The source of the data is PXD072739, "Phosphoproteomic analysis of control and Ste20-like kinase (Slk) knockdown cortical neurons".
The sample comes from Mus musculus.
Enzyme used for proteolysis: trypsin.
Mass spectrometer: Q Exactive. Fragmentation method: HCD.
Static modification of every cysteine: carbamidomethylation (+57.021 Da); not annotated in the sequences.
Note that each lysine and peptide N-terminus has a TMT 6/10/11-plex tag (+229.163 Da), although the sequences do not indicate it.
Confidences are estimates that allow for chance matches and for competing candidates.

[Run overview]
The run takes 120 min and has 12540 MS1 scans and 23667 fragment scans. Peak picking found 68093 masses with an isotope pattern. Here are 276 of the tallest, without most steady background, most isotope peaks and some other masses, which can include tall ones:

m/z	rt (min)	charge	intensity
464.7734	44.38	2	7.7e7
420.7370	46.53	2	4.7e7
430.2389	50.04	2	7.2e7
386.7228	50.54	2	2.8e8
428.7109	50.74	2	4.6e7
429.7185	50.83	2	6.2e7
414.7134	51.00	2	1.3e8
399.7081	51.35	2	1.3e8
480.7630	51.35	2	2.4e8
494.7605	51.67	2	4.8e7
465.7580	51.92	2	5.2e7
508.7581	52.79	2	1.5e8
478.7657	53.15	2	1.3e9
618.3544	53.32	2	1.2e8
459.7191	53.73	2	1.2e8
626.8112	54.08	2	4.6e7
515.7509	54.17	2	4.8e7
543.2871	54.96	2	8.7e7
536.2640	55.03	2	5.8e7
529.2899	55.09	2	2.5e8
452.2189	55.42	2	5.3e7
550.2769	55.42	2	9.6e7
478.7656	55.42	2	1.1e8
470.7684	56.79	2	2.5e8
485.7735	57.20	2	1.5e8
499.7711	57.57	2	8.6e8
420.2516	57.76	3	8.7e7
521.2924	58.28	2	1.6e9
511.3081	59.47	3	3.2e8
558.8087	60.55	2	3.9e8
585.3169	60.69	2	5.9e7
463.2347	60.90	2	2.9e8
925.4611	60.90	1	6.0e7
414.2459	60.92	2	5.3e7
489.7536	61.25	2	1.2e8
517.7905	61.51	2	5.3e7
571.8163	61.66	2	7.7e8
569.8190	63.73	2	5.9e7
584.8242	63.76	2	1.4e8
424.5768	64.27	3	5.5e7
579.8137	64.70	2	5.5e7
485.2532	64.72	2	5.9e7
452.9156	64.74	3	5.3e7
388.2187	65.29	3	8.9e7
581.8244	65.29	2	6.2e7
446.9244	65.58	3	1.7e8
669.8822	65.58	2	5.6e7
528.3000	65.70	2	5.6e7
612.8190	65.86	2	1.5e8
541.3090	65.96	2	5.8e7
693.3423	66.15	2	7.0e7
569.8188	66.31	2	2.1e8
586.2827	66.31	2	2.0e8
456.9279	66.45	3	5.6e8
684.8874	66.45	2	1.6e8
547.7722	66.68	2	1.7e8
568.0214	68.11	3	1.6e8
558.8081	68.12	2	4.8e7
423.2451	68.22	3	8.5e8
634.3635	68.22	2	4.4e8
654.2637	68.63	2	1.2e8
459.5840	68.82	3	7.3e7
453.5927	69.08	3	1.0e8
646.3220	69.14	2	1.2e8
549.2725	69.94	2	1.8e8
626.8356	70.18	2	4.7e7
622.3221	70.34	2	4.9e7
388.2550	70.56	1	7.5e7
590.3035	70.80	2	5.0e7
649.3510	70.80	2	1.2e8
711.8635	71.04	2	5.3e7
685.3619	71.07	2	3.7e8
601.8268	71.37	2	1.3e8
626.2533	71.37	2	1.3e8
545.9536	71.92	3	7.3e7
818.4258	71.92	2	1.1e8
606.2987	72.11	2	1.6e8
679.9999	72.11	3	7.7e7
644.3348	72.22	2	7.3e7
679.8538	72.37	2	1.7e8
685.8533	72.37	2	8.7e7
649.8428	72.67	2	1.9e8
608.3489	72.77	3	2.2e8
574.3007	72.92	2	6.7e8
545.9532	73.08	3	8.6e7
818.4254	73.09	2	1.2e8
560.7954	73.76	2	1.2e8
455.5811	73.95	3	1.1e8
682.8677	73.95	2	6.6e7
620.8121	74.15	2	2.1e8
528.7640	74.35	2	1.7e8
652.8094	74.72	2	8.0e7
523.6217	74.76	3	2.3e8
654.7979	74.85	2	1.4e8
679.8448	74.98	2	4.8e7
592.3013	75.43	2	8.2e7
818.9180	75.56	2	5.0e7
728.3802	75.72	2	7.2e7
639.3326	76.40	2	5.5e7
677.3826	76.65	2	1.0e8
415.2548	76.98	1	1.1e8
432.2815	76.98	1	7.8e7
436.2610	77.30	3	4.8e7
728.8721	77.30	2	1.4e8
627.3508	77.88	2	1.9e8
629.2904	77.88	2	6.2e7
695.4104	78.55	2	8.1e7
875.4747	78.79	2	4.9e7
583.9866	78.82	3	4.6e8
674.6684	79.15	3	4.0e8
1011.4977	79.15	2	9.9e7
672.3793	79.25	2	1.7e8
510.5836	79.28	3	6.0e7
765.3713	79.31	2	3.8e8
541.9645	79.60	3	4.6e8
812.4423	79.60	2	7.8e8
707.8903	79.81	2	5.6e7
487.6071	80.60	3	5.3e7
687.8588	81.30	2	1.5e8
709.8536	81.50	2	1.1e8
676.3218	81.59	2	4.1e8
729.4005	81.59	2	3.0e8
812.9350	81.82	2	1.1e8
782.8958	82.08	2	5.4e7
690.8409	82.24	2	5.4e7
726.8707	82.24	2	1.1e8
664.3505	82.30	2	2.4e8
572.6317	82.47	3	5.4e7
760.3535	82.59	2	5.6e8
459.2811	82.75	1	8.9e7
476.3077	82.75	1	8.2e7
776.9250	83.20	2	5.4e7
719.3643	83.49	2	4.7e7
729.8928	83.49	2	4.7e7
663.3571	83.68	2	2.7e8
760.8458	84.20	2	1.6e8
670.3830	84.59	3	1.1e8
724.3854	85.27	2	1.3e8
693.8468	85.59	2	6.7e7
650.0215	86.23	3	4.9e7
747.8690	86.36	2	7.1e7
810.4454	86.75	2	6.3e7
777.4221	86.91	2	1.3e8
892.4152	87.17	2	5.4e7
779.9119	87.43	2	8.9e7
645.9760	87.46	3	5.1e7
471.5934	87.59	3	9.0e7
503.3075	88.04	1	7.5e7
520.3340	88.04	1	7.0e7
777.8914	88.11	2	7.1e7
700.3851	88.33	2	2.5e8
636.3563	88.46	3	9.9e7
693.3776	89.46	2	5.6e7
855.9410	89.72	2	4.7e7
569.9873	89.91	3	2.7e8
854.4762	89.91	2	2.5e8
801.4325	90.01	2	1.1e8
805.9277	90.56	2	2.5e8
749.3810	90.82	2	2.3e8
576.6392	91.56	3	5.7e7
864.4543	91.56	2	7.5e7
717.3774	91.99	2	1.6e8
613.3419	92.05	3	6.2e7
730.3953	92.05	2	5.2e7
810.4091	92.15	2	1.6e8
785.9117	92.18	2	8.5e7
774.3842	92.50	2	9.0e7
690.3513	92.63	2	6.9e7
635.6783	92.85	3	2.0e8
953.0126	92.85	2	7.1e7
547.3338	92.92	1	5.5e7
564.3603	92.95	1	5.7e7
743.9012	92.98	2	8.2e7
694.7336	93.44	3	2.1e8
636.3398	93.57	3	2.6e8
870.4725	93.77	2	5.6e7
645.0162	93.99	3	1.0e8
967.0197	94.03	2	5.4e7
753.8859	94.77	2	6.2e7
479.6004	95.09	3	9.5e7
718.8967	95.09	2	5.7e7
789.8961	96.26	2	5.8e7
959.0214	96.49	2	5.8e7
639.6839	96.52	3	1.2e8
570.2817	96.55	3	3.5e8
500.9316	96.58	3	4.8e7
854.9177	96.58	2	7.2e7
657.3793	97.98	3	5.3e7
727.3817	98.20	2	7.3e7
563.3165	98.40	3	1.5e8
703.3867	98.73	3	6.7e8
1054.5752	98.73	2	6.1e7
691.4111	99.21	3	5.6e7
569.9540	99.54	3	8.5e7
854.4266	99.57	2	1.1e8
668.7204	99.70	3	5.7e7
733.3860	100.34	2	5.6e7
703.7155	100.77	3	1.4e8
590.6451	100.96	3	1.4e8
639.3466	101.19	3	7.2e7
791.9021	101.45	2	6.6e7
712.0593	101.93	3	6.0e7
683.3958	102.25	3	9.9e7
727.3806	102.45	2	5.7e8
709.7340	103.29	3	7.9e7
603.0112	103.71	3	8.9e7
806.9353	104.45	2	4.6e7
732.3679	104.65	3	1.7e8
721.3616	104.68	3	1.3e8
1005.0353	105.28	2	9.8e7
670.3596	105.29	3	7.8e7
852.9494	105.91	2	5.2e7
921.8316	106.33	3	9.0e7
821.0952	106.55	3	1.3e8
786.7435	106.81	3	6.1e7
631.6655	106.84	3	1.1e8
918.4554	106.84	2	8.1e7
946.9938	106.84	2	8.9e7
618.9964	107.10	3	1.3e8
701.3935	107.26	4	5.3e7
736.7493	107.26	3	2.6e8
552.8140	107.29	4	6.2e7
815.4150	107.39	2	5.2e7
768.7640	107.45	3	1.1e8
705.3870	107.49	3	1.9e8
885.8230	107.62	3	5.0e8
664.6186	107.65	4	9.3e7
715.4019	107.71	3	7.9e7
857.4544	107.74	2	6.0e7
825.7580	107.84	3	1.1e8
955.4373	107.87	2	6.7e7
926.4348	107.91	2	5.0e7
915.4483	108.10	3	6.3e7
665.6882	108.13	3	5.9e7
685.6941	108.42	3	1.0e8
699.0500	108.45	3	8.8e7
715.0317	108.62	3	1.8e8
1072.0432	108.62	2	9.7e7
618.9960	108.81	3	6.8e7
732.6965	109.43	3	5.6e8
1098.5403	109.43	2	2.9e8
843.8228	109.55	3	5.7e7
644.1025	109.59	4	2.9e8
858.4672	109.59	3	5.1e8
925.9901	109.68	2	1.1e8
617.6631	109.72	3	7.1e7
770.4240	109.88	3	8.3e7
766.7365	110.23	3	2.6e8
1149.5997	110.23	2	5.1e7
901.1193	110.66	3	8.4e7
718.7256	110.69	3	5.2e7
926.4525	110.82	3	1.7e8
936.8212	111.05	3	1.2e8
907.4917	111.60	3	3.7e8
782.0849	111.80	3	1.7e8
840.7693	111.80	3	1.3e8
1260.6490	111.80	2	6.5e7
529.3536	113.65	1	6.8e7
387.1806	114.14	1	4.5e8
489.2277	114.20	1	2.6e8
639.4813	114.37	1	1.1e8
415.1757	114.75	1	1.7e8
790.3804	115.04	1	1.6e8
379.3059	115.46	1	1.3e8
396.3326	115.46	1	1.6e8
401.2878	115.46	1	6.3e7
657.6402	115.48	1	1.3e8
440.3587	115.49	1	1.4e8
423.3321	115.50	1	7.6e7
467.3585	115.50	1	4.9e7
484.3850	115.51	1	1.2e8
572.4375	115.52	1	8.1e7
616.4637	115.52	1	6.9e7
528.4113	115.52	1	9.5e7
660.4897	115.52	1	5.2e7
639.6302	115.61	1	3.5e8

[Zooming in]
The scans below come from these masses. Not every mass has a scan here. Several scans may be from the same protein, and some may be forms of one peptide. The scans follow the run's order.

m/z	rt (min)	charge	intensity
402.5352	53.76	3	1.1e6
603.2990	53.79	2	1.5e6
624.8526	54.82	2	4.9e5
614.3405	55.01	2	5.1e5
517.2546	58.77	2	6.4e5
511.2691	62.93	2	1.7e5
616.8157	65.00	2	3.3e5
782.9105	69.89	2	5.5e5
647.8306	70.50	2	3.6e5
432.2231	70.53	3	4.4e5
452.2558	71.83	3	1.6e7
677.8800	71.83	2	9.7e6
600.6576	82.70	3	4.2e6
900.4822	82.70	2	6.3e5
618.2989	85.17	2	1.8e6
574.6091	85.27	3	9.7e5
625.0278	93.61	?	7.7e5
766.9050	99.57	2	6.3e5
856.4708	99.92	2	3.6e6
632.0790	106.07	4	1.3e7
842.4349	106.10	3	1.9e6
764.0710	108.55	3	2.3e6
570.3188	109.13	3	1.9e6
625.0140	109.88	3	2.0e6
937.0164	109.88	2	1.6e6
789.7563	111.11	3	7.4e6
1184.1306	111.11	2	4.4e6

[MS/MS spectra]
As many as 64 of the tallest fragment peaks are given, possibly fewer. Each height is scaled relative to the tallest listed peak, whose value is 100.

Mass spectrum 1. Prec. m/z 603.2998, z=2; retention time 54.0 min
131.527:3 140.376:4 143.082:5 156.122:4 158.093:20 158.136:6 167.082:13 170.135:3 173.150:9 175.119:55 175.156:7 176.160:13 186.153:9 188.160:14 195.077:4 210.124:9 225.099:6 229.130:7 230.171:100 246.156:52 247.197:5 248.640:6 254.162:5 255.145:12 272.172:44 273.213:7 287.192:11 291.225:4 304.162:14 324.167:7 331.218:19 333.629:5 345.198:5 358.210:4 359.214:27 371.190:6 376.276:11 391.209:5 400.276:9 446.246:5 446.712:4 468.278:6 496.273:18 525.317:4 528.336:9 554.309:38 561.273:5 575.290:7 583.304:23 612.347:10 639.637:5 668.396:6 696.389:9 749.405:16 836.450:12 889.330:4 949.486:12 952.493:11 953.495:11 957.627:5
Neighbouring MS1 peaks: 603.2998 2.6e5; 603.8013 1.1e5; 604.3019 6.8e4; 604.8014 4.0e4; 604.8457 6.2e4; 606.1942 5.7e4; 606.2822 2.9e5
Interpretation: EHSLAS[+79.9663]PR (almost certain, 99%)
Matched peaks: [(230.171, "intact tag"), (175.119, "y1"), (272.172, "y2"), (554.309, "precursor-H3PO4²⁺"), (359.214, "b1"), (583.304, "b3"), (158.093, "y1-NH3"), (331.218, "a1"), (496.273, "b2"), (255.145, "y2-NH3"), (836.450, "b6-H3PO4"), (612.347, "y6-H3PO4"), (696.389, "b4"), (668.396, "a4"), (468.278, "a2"), (225.099, "internal HS"), (254.162, "y2-H2O"), (525.317, "y5-H3PO4")]

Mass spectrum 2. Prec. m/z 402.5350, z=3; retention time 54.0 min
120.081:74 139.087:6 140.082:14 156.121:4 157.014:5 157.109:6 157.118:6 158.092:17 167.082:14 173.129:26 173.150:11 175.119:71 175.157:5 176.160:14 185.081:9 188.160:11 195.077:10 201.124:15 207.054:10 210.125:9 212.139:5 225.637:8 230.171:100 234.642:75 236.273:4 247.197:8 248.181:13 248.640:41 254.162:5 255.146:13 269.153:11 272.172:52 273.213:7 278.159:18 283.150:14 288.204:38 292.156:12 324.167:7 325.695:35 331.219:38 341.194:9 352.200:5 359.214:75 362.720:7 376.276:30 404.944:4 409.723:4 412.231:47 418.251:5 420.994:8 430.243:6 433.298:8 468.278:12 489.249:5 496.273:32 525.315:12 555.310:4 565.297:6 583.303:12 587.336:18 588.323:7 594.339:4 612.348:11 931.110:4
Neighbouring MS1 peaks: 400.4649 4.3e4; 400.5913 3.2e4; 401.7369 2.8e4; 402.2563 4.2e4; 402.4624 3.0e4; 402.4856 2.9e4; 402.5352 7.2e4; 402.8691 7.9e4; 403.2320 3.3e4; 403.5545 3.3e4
Same neutral mass as scan 1, at another charge and at about the same time. Shared peaks include that scan's b1, b2, b3, y1 and y2.
Interpretation: EHSLAS[+79.9663]PR (almost certain, 99%)
Matched peaks: [(230.171, "intact tag"), (359.214, "b1"), (175.119, "y1"), (272.172, "y2"), (412.231, "y4-H3PO4"), (248.640, "b2²⁺"), (331.219, "a1"), (496.273, "b2"), (173.129, "internal SL-CO"), (158.092, "y1-NH3"), (201.124, "internal SL"), (283.150, "b3-H2O²⁺"), (255.146, "y2-NH3"), (292.156, "b3²⁺"), (468.278, "a2"), (583.303, "b3"), (525.315, "y5-H3PO4"), (612.348, "y6-H3PO4"), (341.194, "y3-H3PO4"), (565.297, "b3-H2O"), (157.109, "y1-H2O"), (254.162, "y2-H2O"), (555.310, "a3")]

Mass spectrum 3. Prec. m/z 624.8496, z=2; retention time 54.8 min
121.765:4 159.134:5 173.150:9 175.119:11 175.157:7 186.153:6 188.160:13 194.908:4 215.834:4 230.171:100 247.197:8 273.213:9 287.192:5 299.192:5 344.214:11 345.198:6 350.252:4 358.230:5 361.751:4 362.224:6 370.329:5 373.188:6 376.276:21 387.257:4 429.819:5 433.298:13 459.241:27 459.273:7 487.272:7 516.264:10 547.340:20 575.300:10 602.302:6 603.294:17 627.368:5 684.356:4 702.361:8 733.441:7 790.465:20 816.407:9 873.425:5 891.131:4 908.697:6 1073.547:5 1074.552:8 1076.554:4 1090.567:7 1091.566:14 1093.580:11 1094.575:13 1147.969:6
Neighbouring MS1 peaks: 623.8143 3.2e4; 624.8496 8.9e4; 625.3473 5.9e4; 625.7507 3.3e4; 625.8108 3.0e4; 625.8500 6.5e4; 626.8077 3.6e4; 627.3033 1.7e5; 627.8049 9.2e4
Interpretation: NDGSVNGK (almost certain, 99%)
Matched peaks: [(230.171, "intact tag"), (459.241, "b2"), (376.276, "y1"), (790.465, "y6"), (547.340, "y3"), (603.294, "b4"), (433.298, "y2"), (344.214, "b1"), (516.264, "b3"), (575.300, "a4"), (816.407, "b6"), (702.361, "b5"), (733.441, "y5"), (873.425, "b7"), (684.356, "b5-H2O")]

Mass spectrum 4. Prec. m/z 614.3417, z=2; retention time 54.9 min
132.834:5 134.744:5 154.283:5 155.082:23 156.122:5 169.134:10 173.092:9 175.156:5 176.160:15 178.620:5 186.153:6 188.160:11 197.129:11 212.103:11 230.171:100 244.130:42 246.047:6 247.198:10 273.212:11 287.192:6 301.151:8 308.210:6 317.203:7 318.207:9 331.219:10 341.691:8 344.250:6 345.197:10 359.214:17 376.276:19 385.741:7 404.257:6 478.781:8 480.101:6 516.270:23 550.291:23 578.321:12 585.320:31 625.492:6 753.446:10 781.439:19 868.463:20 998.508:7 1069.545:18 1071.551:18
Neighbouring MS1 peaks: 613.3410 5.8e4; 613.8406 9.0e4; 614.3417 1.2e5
Interpretation: unknown

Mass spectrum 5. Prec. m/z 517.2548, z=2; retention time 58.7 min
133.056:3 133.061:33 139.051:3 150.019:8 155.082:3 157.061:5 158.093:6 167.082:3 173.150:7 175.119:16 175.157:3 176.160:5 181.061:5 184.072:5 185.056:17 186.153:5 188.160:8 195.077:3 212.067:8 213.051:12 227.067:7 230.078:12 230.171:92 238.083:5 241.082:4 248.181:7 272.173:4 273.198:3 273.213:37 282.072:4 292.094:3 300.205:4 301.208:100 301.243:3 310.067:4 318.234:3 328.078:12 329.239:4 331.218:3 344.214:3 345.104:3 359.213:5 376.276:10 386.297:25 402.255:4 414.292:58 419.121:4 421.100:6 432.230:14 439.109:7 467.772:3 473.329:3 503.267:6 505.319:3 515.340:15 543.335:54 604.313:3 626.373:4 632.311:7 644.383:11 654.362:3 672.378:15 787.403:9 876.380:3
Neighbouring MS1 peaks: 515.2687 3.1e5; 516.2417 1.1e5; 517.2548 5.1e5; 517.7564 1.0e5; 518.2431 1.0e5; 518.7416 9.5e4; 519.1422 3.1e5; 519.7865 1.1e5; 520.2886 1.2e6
Interpretation: unassigned

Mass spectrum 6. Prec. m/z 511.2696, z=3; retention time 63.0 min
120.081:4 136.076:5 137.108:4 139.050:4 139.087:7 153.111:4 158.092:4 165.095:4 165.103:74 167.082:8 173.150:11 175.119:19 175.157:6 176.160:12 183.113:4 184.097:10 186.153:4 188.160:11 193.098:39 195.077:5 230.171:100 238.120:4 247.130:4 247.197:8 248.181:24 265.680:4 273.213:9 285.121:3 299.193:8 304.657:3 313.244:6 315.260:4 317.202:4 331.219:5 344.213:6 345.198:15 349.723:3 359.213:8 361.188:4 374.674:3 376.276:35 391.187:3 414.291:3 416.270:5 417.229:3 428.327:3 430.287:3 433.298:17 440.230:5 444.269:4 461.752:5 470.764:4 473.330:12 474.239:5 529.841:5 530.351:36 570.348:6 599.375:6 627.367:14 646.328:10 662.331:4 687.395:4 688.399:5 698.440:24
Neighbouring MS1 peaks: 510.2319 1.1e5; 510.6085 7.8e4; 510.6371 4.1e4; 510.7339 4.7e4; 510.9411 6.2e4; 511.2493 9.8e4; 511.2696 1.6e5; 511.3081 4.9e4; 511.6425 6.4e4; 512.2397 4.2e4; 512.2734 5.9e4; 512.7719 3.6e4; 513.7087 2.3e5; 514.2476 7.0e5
Interpretation: no reliable match

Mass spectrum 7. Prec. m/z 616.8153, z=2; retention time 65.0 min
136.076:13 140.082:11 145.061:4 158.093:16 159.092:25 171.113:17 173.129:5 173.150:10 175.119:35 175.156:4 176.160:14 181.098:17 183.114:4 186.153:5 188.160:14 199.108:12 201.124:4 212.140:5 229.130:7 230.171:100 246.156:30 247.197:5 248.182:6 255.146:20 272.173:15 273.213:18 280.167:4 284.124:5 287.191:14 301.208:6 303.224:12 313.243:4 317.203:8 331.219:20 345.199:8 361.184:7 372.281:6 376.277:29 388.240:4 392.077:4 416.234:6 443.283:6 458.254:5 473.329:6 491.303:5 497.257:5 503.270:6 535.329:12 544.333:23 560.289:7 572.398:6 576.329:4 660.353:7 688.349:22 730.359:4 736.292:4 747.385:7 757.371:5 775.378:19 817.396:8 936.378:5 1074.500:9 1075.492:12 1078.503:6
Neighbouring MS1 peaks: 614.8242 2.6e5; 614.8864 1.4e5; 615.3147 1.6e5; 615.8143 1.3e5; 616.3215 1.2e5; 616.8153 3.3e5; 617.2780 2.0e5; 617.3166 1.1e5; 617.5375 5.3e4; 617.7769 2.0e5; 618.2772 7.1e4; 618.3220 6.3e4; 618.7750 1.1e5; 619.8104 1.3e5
Interpretation: GESGQSWPR (almost certain, 99%)
Matched peaks: [(230.171, "intact tag"), (175.119, "y1"), (159.092, "imm(W)"), (688.349, "b5"), (255.146, "y2-NH3"), (775.378, "b6"), (158.093, "y1-NH3"), (272.173, "y2"), (287.191, "b1"), (817.396, "y7"), (660.353, "a5"), (747.385, "a6"), (560.289, "b4"), (503.270, "b3"), (416.234, "b2"), (757.371, "b6-H2O"), (458.254, "y3"), (730.359, "y6"), (388.240, "a2")]

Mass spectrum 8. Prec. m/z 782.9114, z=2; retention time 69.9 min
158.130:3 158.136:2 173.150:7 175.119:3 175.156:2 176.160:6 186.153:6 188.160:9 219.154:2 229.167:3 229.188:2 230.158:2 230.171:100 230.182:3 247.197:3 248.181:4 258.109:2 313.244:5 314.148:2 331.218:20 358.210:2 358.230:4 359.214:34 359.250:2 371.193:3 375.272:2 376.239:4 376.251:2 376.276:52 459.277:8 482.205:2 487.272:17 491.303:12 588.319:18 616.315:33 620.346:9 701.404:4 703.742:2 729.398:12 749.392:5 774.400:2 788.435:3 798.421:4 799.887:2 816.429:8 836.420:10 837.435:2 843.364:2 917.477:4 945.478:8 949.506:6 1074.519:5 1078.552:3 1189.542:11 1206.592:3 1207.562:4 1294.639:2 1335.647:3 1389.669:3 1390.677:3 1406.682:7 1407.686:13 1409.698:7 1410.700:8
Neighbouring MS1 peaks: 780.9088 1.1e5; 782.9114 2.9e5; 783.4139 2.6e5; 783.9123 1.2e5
Interpretation: EQELSEEDK (almost certain, 99%)
Matched peaks: [(230.171, "intact tag"), (376.276, "y1"), (359.214, "b1"), (616.315, "b3"), (331.218, "a1"), (588.319, "a3"), (487.272, "b2"), (729.398, "b4"), (491.303, "y2"), (1189.542, "b8"), (836.420, "y5"), (620.346, "y3"), (816.429, "b5"), (945.478, "b6"), (459.277, "a2"), (949.506, "y6"), (749.392, "y4"), (1074.519, "b7"), (701.404, "a4"), (798.421, "b5-H2O"), (917.477, "a6"), (1078.552, "y7"), (788.435, "a5"), (371.193, "internal QEL"), (774.400, "precursor-NH3²⁺"), (359.250, "y1-NH3"), (258.109, "internal QE")]

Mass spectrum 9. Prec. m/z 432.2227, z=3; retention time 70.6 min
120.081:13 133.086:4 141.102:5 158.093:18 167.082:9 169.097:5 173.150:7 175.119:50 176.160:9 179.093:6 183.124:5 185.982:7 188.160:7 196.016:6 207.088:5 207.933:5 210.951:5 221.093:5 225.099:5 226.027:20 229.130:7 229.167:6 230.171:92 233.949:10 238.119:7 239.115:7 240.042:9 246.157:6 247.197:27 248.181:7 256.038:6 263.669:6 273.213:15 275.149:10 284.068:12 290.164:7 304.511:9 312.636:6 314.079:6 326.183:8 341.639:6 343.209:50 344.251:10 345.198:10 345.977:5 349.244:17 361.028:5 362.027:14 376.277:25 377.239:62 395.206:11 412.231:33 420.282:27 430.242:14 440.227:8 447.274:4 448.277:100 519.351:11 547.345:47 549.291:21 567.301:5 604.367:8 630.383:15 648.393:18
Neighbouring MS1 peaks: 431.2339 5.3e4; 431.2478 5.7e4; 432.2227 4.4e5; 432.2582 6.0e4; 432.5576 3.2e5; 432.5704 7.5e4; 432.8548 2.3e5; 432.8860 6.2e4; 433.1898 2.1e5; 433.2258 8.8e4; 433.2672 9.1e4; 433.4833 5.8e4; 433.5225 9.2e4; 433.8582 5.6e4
Interpretation: FAVTHS[+79.9663]PAR (highly likely, 95%)
Matched peaks: [(448.277, "b2"), (230.171, "intact tag"), (377.239, "b1"), (175.119, "y1"), (343.209, "y3"), (547.345, "b3"), (412.231, "y4-H3PO4"), (420.282, "a2"), (549.291, "y5-H3PO4"), (648.393, "b4"), (158.093, "y1-NH3"), (349.244, "a1"), (630.383, "b4-H2O"), (120.081, "imm(F)"), (519.351, "a3"), (275.149, "y5-H3PO4²⁺"), (326.183, "y3-NH3"), (239.115, "internal TH"), (229.130, "y2-NH3"), (246.157, "y2"), (141.102, "internal PA-CO"), (169.097, "internal PA")]

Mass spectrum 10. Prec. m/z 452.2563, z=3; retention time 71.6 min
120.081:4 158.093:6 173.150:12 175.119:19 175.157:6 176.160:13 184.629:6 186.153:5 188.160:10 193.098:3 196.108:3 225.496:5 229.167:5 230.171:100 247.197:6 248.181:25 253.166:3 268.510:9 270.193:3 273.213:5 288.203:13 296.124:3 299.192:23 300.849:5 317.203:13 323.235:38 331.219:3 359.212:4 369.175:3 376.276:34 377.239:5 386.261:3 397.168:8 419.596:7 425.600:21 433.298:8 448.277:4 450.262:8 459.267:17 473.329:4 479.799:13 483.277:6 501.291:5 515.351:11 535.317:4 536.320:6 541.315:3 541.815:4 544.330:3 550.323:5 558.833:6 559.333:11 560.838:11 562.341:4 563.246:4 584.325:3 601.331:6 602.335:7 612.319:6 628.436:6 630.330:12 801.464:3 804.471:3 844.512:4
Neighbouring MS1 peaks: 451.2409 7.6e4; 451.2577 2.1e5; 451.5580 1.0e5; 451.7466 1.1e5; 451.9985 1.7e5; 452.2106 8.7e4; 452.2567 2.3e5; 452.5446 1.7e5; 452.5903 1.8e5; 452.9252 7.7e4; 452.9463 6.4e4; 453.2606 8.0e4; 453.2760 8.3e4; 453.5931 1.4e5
Interpretation: S[+79.9663]PSEIKR (highly likely, 95%)
Matched peaks: [(230.171, "intact tag"), (323.235, "y3²⁺"), (175.119, "y1"), (479.799, "y6²⁺"), (515.351, "y2-NH3"), (397.168, "b1"), (419.596, "precursor-H3PO4³⁺"), (483.277, "b3-H3PO4"), (628.436, "y3-NH3"), (612.319, "b4-H3PO4"), (158.093, "y1-NH3"), (844.512, "y5-NH3"), (563.246, "b3-H2O"), (369.175, "a1")]

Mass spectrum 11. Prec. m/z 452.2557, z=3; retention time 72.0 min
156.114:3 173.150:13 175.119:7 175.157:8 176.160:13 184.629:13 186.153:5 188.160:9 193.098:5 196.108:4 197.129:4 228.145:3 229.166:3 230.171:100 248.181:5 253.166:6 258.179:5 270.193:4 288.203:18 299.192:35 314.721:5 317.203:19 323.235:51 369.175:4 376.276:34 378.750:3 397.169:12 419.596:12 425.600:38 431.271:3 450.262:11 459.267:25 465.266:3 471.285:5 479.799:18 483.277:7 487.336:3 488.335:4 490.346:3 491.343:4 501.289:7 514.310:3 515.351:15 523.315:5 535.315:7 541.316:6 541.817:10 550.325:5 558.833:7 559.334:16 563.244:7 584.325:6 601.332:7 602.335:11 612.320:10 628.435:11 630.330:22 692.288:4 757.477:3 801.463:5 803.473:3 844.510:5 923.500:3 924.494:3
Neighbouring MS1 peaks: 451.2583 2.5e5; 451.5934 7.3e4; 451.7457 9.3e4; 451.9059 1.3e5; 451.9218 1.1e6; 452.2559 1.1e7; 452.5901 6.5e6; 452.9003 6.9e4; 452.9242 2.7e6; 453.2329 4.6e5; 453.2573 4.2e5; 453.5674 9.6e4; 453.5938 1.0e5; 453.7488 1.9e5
The same precursor as scan 10 and at about the same time. Recurring here: scan 10's b1, y1, y3²⁺ and y6²⁺.
Interpretation: S[+79.9663]PSEIKR (almost certain, 99%)
Matched peaks: [(230.171, "intact tag"), (323.235, "y3²⁺"), (479.799, "y6²⁺"), (515.351, "y2-NH3"), (397.169, "b1"), (419.596, "precursor-H3PO4³⁺"), (628.435, "y3-NH3"), (612.320, "b4-H3PO4"), (483.277, "b3-H3PO4"), (563.244, "b3-H2O"), (175.119, "y1"), (844.510, "y5-NH3"), (258.179, "y2-NH3²⁺"), (471.285, "y6-NH3²⁺"), (314.721, "y3-NH3²⁺"), (692.288, "b4-H2O"), (369.175, "a1"), (378.750, "y4-H2O²⁺"), (757.477, "y4-NH3"), (431.271, "y5²⁺")]

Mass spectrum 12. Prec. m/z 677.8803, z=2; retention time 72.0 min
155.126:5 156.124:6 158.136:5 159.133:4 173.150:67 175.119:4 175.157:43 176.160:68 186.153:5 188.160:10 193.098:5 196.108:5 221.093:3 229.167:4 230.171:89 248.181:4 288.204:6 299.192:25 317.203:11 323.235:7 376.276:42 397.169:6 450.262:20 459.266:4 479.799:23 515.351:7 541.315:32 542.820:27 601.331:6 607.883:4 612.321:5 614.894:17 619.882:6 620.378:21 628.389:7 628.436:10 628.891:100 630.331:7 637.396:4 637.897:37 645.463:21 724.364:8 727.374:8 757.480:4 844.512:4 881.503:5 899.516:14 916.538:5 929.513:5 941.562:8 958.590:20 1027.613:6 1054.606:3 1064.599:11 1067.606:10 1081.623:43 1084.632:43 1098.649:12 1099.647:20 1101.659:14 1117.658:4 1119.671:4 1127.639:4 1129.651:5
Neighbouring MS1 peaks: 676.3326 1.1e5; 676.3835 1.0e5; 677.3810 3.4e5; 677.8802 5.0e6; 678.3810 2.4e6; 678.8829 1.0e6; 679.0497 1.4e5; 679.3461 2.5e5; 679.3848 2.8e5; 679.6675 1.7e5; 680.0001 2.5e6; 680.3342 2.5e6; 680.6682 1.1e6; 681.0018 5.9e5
The same neutral mass as scan 11, in a different charge state and at about the same time. The peaks in common include scan 11's b1, y1 and y6²⁺.
Interpretation: S[+79.9663]PSEIKR (highly likely, 90%)
Matched peaks: [(628.891, "precursor-H3PO4²⁺"), (230.171, "intact tag"), (479.799, "y6²⁺"), (645.463, "y3"), (958.590, "y6"), (628.436, "y3-NH3"), (941.562, "y6-NH3"), (515.351, "y2-NH3"), (397.169, "b1"), (612.321, "b4-H3PO4"), (844.512, "y5-NH3"), (757.480, "y4-NH3"), (175.119, "y1")]

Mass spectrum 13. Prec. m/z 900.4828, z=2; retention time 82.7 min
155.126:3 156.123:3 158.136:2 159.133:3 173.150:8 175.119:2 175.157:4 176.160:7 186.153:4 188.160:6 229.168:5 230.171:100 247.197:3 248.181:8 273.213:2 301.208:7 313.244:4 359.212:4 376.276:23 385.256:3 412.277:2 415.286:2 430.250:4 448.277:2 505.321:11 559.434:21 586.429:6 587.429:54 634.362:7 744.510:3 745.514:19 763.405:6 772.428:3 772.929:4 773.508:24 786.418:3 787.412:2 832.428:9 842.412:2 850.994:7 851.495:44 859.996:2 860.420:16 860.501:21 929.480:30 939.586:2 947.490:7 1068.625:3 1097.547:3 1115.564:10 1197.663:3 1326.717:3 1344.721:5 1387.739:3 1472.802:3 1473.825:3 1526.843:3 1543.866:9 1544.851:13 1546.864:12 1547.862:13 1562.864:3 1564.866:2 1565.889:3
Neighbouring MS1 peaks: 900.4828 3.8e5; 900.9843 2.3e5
Interpretation: KWPS[+79.9663]EEEK (almost certain, 99%)
Matched peaks: [(230.171, "intact tag"), (587.429, "b1"), (851.495, "precursor-H3PO4²⁺"), (929.480, "y6-H3PO4"), (773.508, "b2"), (376.276, "y1"), (559.434, "a1"), (745.514, "a2"), (505.321, "y2"), (1115.564, "y7-H3PO4"), (832.428, "y5-H3PO4"), (634.362, "y3"), (763.405, "y4"), (1068.625, "b5-H3PO4"), (1197.663, "b6-H3PO4"), (1326.717, "b7-H3PO4"), (939.586, "b4-H3PO4")]

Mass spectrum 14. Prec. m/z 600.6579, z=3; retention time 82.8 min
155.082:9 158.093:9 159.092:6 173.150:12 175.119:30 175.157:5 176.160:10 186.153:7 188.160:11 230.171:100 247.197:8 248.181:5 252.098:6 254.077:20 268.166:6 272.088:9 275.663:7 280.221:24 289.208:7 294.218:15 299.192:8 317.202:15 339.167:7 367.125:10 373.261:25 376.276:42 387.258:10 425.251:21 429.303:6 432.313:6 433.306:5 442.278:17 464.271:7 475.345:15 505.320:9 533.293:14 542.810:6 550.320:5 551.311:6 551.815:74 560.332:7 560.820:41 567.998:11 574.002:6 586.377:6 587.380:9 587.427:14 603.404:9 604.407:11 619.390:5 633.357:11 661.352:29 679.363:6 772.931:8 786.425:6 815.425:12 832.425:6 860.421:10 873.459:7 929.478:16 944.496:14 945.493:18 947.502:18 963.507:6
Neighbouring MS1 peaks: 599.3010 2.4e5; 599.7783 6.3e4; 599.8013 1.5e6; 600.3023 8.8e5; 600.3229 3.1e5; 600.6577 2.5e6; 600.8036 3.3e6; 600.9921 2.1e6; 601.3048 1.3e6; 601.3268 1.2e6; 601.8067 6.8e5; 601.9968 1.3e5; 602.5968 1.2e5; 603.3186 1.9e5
The same neutral mass as scan 13, at another charge and at about the same time. The peaks in common include scan 13's b1, y1 and y2.
Interpretation: KWPS[+79.9663]EEEK (highly likely, 90%)
Matched peaks: [(230.171, "intact tag"), (376.276, "y1"), (929.478, "y6-H3PO4"), (294.218, "b1²⁺"), (587.427, "b1"), (567.998, "precursor-H3PO4³⁺"), (387.258, "b2²⁺"), (505.320, "y2"), (832.425, "y5-H3PO4"), (159.092, "imm(W)")]

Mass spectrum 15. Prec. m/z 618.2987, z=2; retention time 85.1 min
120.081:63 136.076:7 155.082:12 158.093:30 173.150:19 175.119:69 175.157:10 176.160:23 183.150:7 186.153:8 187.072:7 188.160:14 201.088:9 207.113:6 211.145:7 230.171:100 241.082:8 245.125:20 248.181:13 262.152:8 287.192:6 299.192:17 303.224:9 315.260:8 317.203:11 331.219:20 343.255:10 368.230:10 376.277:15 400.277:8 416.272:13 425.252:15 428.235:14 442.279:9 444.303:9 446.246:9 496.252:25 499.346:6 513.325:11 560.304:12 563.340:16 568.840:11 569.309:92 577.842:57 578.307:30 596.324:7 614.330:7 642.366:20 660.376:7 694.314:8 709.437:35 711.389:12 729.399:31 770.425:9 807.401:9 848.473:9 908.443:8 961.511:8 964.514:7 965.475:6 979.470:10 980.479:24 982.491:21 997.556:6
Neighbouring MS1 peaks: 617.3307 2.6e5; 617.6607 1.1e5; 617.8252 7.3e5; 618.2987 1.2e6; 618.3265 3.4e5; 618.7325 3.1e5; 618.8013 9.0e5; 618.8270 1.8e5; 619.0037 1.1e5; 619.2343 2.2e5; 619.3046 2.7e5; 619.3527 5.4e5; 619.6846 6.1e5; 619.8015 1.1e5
Interpretation: TLS[+79.9663]ESFSR (highly likely, 90%); alternatively TLSES[+79.9663]FSR (less likely, 5%)
The fragments leave the site open.
Matched peaks for the leading candidate: [(230.171, "intact tag"), (569.309, "precursor-H3PO4²⁺"), (175.119, "y1"), (120.081, "imm(F)"), (729.399, "b5-H3PO4"), (158.093, "y1-NH3"), (496.252, "y4"), (331.219, "b1"), (642.366, "b4-H3PO4"), (245.125, "y2-NH3"), (513.325, "b3-H3PO4"), (444.303, "b2"), (807.401, "y7-H3PO4"), (303.224, "a1"), (694.314, "y6-H3PO4"), (262.152, "y2")]

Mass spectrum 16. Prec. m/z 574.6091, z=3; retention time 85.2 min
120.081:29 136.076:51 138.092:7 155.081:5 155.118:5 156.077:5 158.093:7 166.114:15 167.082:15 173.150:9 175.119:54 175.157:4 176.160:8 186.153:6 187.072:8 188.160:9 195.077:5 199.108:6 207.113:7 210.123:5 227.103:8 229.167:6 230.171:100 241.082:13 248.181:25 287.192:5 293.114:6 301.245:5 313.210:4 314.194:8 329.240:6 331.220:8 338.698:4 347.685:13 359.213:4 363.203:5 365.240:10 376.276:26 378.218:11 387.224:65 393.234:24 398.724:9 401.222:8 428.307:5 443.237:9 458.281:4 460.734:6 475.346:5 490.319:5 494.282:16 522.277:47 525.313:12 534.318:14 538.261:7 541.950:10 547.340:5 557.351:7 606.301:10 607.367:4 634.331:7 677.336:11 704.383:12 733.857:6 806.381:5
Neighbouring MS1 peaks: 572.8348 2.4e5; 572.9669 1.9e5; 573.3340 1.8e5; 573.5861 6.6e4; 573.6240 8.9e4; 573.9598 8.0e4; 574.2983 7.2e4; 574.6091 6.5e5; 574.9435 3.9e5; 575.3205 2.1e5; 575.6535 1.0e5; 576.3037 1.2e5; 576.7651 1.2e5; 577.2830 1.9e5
Interpretation: YEIS[+79.9663]PEAYERR (almost certain, 99%)
Matched peaks: [(230.171, "intact tag"), (175.119, "y1"), (136.076, "imm(Y)"), (522.277, "b2"), (393.234, "b1"), (494.282, "a2"), (166.114, "y2²⁺"), (347.685, "y5²⁺"), (704.383, "b4-H3PO4"), (677.336, "y5-NH3"), (606.301, "y4-NH3"), (541.950, "precursor-H3PO4³⁺"), (365.240, "a1"), (443.237, "y3-NH3"), (331.220, "y2"), (314.194, "y2-NH3"), (158.093, "y1-NH3"), (460.734, "y7²⁺"), (806.381, "y6-NH3"), (607.367, "a3"), (313.210, "y2-H2O")]

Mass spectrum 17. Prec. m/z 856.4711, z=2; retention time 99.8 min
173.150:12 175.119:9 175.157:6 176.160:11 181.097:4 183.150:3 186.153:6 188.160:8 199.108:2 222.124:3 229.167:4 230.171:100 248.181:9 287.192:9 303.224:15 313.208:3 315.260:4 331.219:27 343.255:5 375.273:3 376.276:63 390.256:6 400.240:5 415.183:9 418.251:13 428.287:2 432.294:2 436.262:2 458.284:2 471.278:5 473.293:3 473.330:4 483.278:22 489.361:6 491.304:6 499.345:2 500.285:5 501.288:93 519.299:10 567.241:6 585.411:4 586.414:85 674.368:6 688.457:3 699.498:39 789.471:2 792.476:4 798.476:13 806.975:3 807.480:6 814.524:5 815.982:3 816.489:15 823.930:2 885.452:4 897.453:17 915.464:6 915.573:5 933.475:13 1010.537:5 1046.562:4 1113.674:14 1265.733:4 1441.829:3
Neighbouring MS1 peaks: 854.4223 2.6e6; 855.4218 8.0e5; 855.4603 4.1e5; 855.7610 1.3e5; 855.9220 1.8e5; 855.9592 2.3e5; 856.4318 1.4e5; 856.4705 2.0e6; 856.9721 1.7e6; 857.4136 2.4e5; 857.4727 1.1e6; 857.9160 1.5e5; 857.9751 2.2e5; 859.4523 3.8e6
Interpretation: TST[+79.9663]PTTDLPIK (highly likely, 95%)
Matched peaks: [(230.171, "intact tag"), (501.288, "b3-H3PO4"), (586.414, "y3"), (376.276, "y1"), (699.498, "y4"), (331.219, "b1"), (303.224, "a1"), (1113.674, "y8"), (418.251, "b2"), (415.183, "internal PTTD"), (489.361, "y2"), (390.256, "a2"), (915.464, "b7-H3PO4"), (807.480, "precursor-H3PO4²⁺"), (400.240, "b2-H2O"), (814.524, "y5"), (915.573, "y6"), (181.097, "internal PT-H2O"), (199.108, "internal PT")]

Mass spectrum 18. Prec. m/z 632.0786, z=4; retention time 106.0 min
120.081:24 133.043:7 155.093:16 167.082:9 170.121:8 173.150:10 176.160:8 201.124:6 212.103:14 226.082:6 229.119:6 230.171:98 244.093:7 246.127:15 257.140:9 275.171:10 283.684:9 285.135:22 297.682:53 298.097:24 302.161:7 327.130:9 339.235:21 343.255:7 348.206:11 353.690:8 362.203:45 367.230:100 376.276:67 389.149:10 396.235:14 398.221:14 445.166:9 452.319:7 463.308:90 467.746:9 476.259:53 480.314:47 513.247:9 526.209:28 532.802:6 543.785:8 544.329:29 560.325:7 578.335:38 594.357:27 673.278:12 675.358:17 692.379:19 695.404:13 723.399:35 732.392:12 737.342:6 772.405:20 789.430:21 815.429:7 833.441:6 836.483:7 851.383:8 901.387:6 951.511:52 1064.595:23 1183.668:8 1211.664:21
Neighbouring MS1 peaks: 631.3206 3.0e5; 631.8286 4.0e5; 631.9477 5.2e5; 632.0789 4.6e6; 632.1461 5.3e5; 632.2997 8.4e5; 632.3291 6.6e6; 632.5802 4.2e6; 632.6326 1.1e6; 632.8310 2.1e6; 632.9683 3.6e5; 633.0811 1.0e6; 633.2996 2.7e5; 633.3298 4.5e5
Interpretation: HLNEIDLFHCIDPNDSK (almost certain, 99%)
Matched peaks: [(367.230, "b1"), (230.171, "intact tag"), (463.308, "y2"), (376.276, "y1"), (297.682, "b3²⁺"), (476.259, "b6²⁺"), (951.511, "b6"), (480.314, "b2"), (362.203, "b4²⁺"), (578.335, "y3"), (723.399, "b4"), (526.209, "internal HCID"), (594.357, "b3"), (120.081, "imm(F)"), (298.097, "internal HC"), (1064.595, "b7"), (285.135, "internal FH"), (339.235, "a1"), (1211.664, "b8"), (789.430, "y5"), (772.405, "y5-NH3"), (692.379, "y4"), (675.358, "y4-NH3"), (398.221, "internal LFH"), (212.103, "internal PN"), (695.404, "a4"), (389.149, "internal CID"), (513.247, "internal DLFH"), (467.746, "b6-NH3²⁺"), (327.130, "internal DPN"), (445.166, "internal FHC"), (257.140, "internal FH-CO"), (353.690, "b4-NH3²⁺"), (1183.668, "a8"), (836.483, "b5"), (133.043, "imm(C(cam))"), (244.093, "internal NE"), (452.319, "a2"), (560.325, "y3-H2O"), (229.119, "internal ID"), (201.124, "internal ID-CO"), (532.802, "b7²⁺"), (226.082, "internal NE-H2O")]

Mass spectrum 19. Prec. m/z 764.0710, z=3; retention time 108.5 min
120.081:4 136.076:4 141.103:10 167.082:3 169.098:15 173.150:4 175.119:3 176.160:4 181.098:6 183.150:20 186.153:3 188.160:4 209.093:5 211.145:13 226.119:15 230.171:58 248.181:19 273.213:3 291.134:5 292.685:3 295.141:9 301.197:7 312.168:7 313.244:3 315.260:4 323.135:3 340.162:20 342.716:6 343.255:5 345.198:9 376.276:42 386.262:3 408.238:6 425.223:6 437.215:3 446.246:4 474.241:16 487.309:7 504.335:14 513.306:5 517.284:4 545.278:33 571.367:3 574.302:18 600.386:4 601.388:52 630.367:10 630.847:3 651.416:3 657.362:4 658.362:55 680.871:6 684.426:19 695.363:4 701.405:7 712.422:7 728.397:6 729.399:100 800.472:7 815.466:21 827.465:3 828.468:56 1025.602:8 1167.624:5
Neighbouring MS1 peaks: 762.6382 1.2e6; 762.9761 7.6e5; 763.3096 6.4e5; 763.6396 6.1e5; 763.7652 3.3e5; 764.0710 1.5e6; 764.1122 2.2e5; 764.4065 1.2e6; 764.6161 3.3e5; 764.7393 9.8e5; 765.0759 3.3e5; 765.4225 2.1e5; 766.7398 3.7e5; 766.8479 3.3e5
Interpretation: DEALAVPAGNPLMT[+79.9663]PQK (almost certain, 99%)
Matched peaks: [(729.399, "b5"), (230.171, "intact tag"), (828.468, "b6"), (658.362, "b4"), (601.388, "y3"), (376.276, "y1"), (545.278, "b3"), (815.466, "y5-H3PO4"), (183.150, "internal PL-CO"), (340.162, "internal PAGN"), (684.426, "y4-H3PO4"), (474.241, "b2"), (169.098, "internal PA"), (226.119, "internal PQ"), (504.335, "y2"), (211.145, "internal PL"), (630.367, "a4"), (141.103, "internal PA-CO"), (345.198, "b1"), (1025.602, "y7-H3PO4"), (701.405, "a5"), (487.309, "y2-NH3"), (301.197, "y3²⁺"), (800.472, "a6"), (342.716, "y4-H3PO4²⁺"), (408.238, "y5-H3PO4²⁺"), (513.306, "y7-H3PO4²⁺"), (1167.624, "b10"), (517.284, "a3"), (446.246, "a2"), (437.215, "internal PAGNP"), (292.685, "y3-NH3²⁺")]

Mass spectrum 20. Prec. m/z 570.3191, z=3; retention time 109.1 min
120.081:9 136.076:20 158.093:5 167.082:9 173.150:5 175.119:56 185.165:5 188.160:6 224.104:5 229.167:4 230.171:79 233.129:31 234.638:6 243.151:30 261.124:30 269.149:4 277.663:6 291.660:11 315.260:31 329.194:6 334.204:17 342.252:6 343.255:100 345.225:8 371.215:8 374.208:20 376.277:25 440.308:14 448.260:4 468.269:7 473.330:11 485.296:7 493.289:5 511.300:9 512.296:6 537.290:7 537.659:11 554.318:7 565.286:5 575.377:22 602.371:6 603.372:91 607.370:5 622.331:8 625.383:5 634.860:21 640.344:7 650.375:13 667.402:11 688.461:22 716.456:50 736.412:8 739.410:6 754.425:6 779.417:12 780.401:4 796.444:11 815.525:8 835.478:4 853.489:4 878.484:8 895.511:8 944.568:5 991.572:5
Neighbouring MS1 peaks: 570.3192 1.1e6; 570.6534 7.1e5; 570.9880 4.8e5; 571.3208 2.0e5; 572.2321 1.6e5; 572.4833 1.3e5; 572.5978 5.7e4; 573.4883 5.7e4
Interpretation: LPYLVELS[+79.9663]PGRR (almost certain, 99%)
Matched peaks: [(343.255, "b1"), (603.372, "b3"), (230.171, "intact tag"), (175.119, "y1"), (716.456, "b4"), (315.260, "a1"), (233.129, "internal PY-CO"), (243.151, "y4²⁺"), (261.124, "internal PY"), (575.377, "a3"), (688.461, "a4"), (634.860, "y11-H3PO4²⁺"), (374.208, "internal PYL"), (136.076, "imm(Y)"), (334.204, "y6-H3PO4²⁺"), (440.308, "b2"), (537.659, "precursor-H3PO4³⁺"), (796.444, "y7-H3PO4"), (667.402, "y6-H3PO4"), (815.525, "b5"), (895.511, "y8-H3PO4"), (371.215, "y3-NH3"), (554.318, "y5-H3PO4"), (468.269, "y4-NH3"), (485.296, "y4"), (234.638, "y4-NH3²⁺"), (277.663, "y5-H3PO4²⁺"), (158.093, "y1-NH3"), (944.568, "b6"), (448.260, "y8-H3PO4²⁺")]

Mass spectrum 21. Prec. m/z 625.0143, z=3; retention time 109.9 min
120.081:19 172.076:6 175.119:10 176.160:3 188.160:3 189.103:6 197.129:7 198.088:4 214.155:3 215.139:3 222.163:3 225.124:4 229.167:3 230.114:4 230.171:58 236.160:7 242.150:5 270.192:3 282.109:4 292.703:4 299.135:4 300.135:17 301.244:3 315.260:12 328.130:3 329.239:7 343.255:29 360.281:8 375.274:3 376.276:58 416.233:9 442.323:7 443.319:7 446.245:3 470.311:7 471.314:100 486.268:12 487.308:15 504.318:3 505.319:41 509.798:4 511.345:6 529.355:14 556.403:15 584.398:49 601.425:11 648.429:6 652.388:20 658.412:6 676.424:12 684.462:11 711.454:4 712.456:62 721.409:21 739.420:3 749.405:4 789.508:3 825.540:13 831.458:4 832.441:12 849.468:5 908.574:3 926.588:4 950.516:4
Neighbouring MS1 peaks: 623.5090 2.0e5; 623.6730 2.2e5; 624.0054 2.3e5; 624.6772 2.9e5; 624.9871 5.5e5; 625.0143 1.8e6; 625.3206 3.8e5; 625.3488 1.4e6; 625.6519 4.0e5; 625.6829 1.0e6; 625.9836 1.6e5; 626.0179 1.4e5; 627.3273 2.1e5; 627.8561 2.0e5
Interpretation: IQIQLTQS[+79.9663]FEK (highly likely, 95%)
Matched peaks: [(471.314, "b2"), (712.456, "b4"), (230.171, "intact tag"), (376.276, "y1"), (584.398, "b3"), (505.319, "y2"), (343.255, "b1"), (721.409, "y4-H3PO4"), (652.388, "y3"), (120.081, "imm(F)"), (556.403, "a3"), (487.308, "y2-H2O"), (825.540, "b5"), (315.260, "a1"), (684.462, "a4"), (443.319, "a2"), (197.129, "internal LT-H2O"), (849.468, "y5-H3PO4"), (242.150, "internal QI"), (950.516, "y6-H3PO4"), (926.588, "b6"), (230.114, "internal TQ"), (908.574, "b6-H2O"), (215.139, "internal LT"), (214.155, "internal QI-CO")]

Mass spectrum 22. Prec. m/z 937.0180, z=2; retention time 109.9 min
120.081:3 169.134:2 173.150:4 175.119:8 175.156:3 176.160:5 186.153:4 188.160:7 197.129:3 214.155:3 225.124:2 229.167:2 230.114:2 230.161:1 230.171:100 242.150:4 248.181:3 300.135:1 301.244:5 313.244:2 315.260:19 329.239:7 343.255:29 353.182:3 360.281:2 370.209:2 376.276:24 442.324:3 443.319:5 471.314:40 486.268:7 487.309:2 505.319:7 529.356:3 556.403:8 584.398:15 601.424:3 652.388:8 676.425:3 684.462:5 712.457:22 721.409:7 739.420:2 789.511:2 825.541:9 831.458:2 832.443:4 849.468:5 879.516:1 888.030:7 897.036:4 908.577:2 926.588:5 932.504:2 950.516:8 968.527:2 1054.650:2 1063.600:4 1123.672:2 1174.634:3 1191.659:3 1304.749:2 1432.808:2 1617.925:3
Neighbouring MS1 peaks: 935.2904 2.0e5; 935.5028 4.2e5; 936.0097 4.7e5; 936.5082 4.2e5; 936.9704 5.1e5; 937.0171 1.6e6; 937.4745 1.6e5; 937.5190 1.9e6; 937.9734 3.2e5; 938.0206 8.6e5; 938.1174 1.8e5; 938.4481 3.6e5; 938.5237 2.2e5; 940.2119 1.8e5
Same neutral mass as scan 21, at another charge and at about the same time. Recurring here: that scan's b2, b3, b4, b5, b6, y1, y2 and y3.
Interpretation: IQIQLTQS[+79.9663]FEK (almost certain, 99%)
Matched peaks: [(230.171, "intact tag"), (471.314, "b2"), (343.255, "b1"), (376.276, "y1"), (712.457, "b4"), (315.260, "a1"), (584.398, "b3"), (825.541, "b5"), (950.516, "y6-H3PO4"), (652.388, "y3"), (556.403, "a3"), (721.409, "y4-H3PO4"), (505.319, "y2"), (888.030, "precursor-H3PO4²⁺"), (443.319, "a2"), (849.468, "y5-H3PO4"), (684.462, "a4"), (926.588, "b6"), (1063.600, "y7-H3PO4"), (242.150, "internal QI"), (1191.659, "y8-H3PO4"), (214.155, "internal QI-CO"), (120.081, "imm(F)"), (487.309, "y2-H2O"), (1054.650, "b7"), (370.209, "internal QIQ"), (908.577, "b6-H2O"), (1304.749, "y9-H3PO4"), (1432.808, "y10-H3PO4"), (1123.672, "b8-H3PO4"), (230.114, "internal TQ")]

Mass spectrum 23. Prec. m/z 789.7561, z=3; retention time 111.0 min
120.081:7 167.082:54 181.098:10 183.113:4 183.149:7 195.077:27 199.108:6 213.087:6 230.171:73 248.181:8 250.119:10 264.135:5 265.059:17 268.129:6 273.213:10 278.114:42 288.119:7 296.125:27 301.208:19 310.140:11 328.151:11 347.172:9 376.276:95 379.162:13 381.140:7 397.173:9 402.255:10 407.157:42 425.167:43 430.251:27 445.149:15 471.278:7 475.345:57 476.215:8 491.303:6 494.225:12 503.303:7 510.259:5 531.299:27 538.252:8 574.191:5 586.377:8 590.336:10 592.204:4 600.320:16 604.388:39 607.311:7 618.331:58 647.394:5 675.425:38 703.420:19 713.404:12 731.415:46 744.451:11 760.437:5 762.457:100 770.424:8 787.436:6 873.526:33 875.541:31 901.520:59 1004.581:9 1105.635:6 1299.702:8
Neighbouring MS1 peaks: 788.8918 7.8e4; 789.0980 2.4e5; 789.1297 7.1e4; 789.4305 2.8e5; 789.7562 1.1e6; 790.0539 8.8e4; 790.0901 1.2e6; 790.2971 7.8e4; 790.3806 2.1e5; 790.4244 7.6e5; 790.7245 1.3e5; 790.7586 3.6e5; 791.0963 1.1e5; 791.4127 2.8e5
Interpretation: AETSLGIPS[+79.9663]PTEISAEVK (almost certain, 98%)
Matched peaks: [(762.457, "y5"), (376.276, "y1"), (230.171, "intact tag"), (901.520, "b7"), (618.331, "b4"), (475.345, "y2"), (731.415, "b5"), (604.388, "y3"), (675.425, "y4"), (873.526, "a7"), (875.541, "y6"), (430.251, "b2"), (531.299, "b3"), (703.420, "a5"), (301.208, "b1"), (265.059, "internal PS[+79.9663]"), (600.320, "b4-H2O"), (713.404, "b5-H2O"), (744.451, "y5-H2O"), (310.140, "internal PTE-H2O"), (328.151, "internal PTE"), (402.255, "a2"), (590.336, "a4"), (273.213, "a1"), (181.098, "internal PT-H2O"), (1004.581, "y7"), (770.424, "b6-H2O"), (586.377, "y3-H2O"), (503.303, "a3"), (288.119, "internal SAE"), (1105.635, "y8"), (199.108, "internal PT"), (592.204, "internal PS[+79.9663]PTE")]

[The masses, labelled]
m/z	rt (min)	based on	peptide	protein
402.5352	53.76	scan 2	EHSLAS[+79.9663]PR	Znf830
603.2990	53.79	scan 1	EHSLAS[+79.9663]PR	Znf830
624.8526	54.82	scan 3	NDGSVNGK	Tbcb
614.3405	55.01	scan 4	unassigned	-
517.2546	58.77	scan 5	unassigned	-
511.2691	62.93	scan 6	unassigned	-
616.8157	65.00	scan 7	GESGQSWPR	Ptges3
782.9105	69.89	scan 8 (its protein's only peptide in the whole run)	EQELSEEDK	Psmd2 (rests on one peptide)
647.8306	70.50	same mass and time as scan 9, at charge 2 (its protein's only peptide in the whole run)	FAVTHS[+79.9663]PAR	Pld2 (rests on one peptide)
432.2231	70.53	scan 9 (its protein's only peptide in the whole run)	FAVTHS[+79.9663]PAR	Pld2 (rests on one peptide)
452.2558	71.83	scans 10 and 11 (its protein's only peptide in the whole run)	S[+79.9663]PSEIKR	Xpnpep3 (rests on one peptide)
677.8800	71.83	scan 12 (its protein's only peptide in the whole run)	S[+79.9663]PSEIKR	Xpnpep3 (rests on one peptide)
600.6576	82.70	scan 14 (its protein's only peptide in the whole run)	KWPS[+79.9663]EEEK	Usp45 (rests on one peptide)
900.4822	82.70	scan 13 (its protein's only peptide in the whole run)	KWPS[+79.9663]EEEK	Usp45 (rests on one peptide)
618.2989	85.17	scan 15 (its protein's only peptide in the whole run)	TLS[+79.9663]ESFSR (site uncertain)	Cdk14 (rests on one peptide)
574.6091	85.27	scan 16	YEIS[+79.9663]PEAYERR	Tbcb
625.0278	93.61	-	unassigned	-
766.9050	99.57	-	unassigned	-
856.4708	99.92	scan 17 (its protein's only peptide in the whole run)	TST[+79.9663]PTTDLPIK	Satb2 (rests on one peptide)
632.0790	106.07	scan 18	HLNEIDLFHCIDPNDSK	Ptges3
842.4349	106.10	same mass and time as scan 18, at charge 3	HLNEIDLFHCIDPNDSK	Ptges3
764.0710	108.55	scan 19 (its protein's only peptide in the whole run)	DEALAVPAGNPLMT[+79.9663]PQK	Dock9 (rests on one peptide)
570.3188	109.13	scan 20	LPYLVELS[+79.9663]PGRR	Afdn
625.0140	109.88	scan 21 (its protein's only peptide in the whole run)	IQIQLTQS[+79.9663]FEK	R3hdm1 (rests on one peptide)
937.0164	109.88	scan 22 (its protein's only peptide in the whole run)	IQIQLTQS[+79.9663]FEK	R3hdm1 (rests on one peptide)
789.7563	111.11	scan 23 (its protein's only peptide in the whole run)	AETSLGIPS[+79.9663]PTEISAEVK	Fam114a2 (rests on one peptide)
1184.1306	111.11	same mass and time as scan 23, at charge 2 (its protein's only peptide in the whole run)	AETSLGIPS[+79.9663]PTEISAEVK	Fam114a2 (rests on one peptide)

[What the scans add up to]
- Scans 3 and 16: 2 peptides of Tubulin-folding cofactor B (Tbcb, Q9D1E6). These scans cover residues 107-117 and 204-211 of its 244 residues.
- Scans 7 and 18: 2 peptides of Prostaglandin E synthase 3 (Ptges3, Q9R0Q7). These scans cover residues 49-65 and 80-88 of its 160 residues.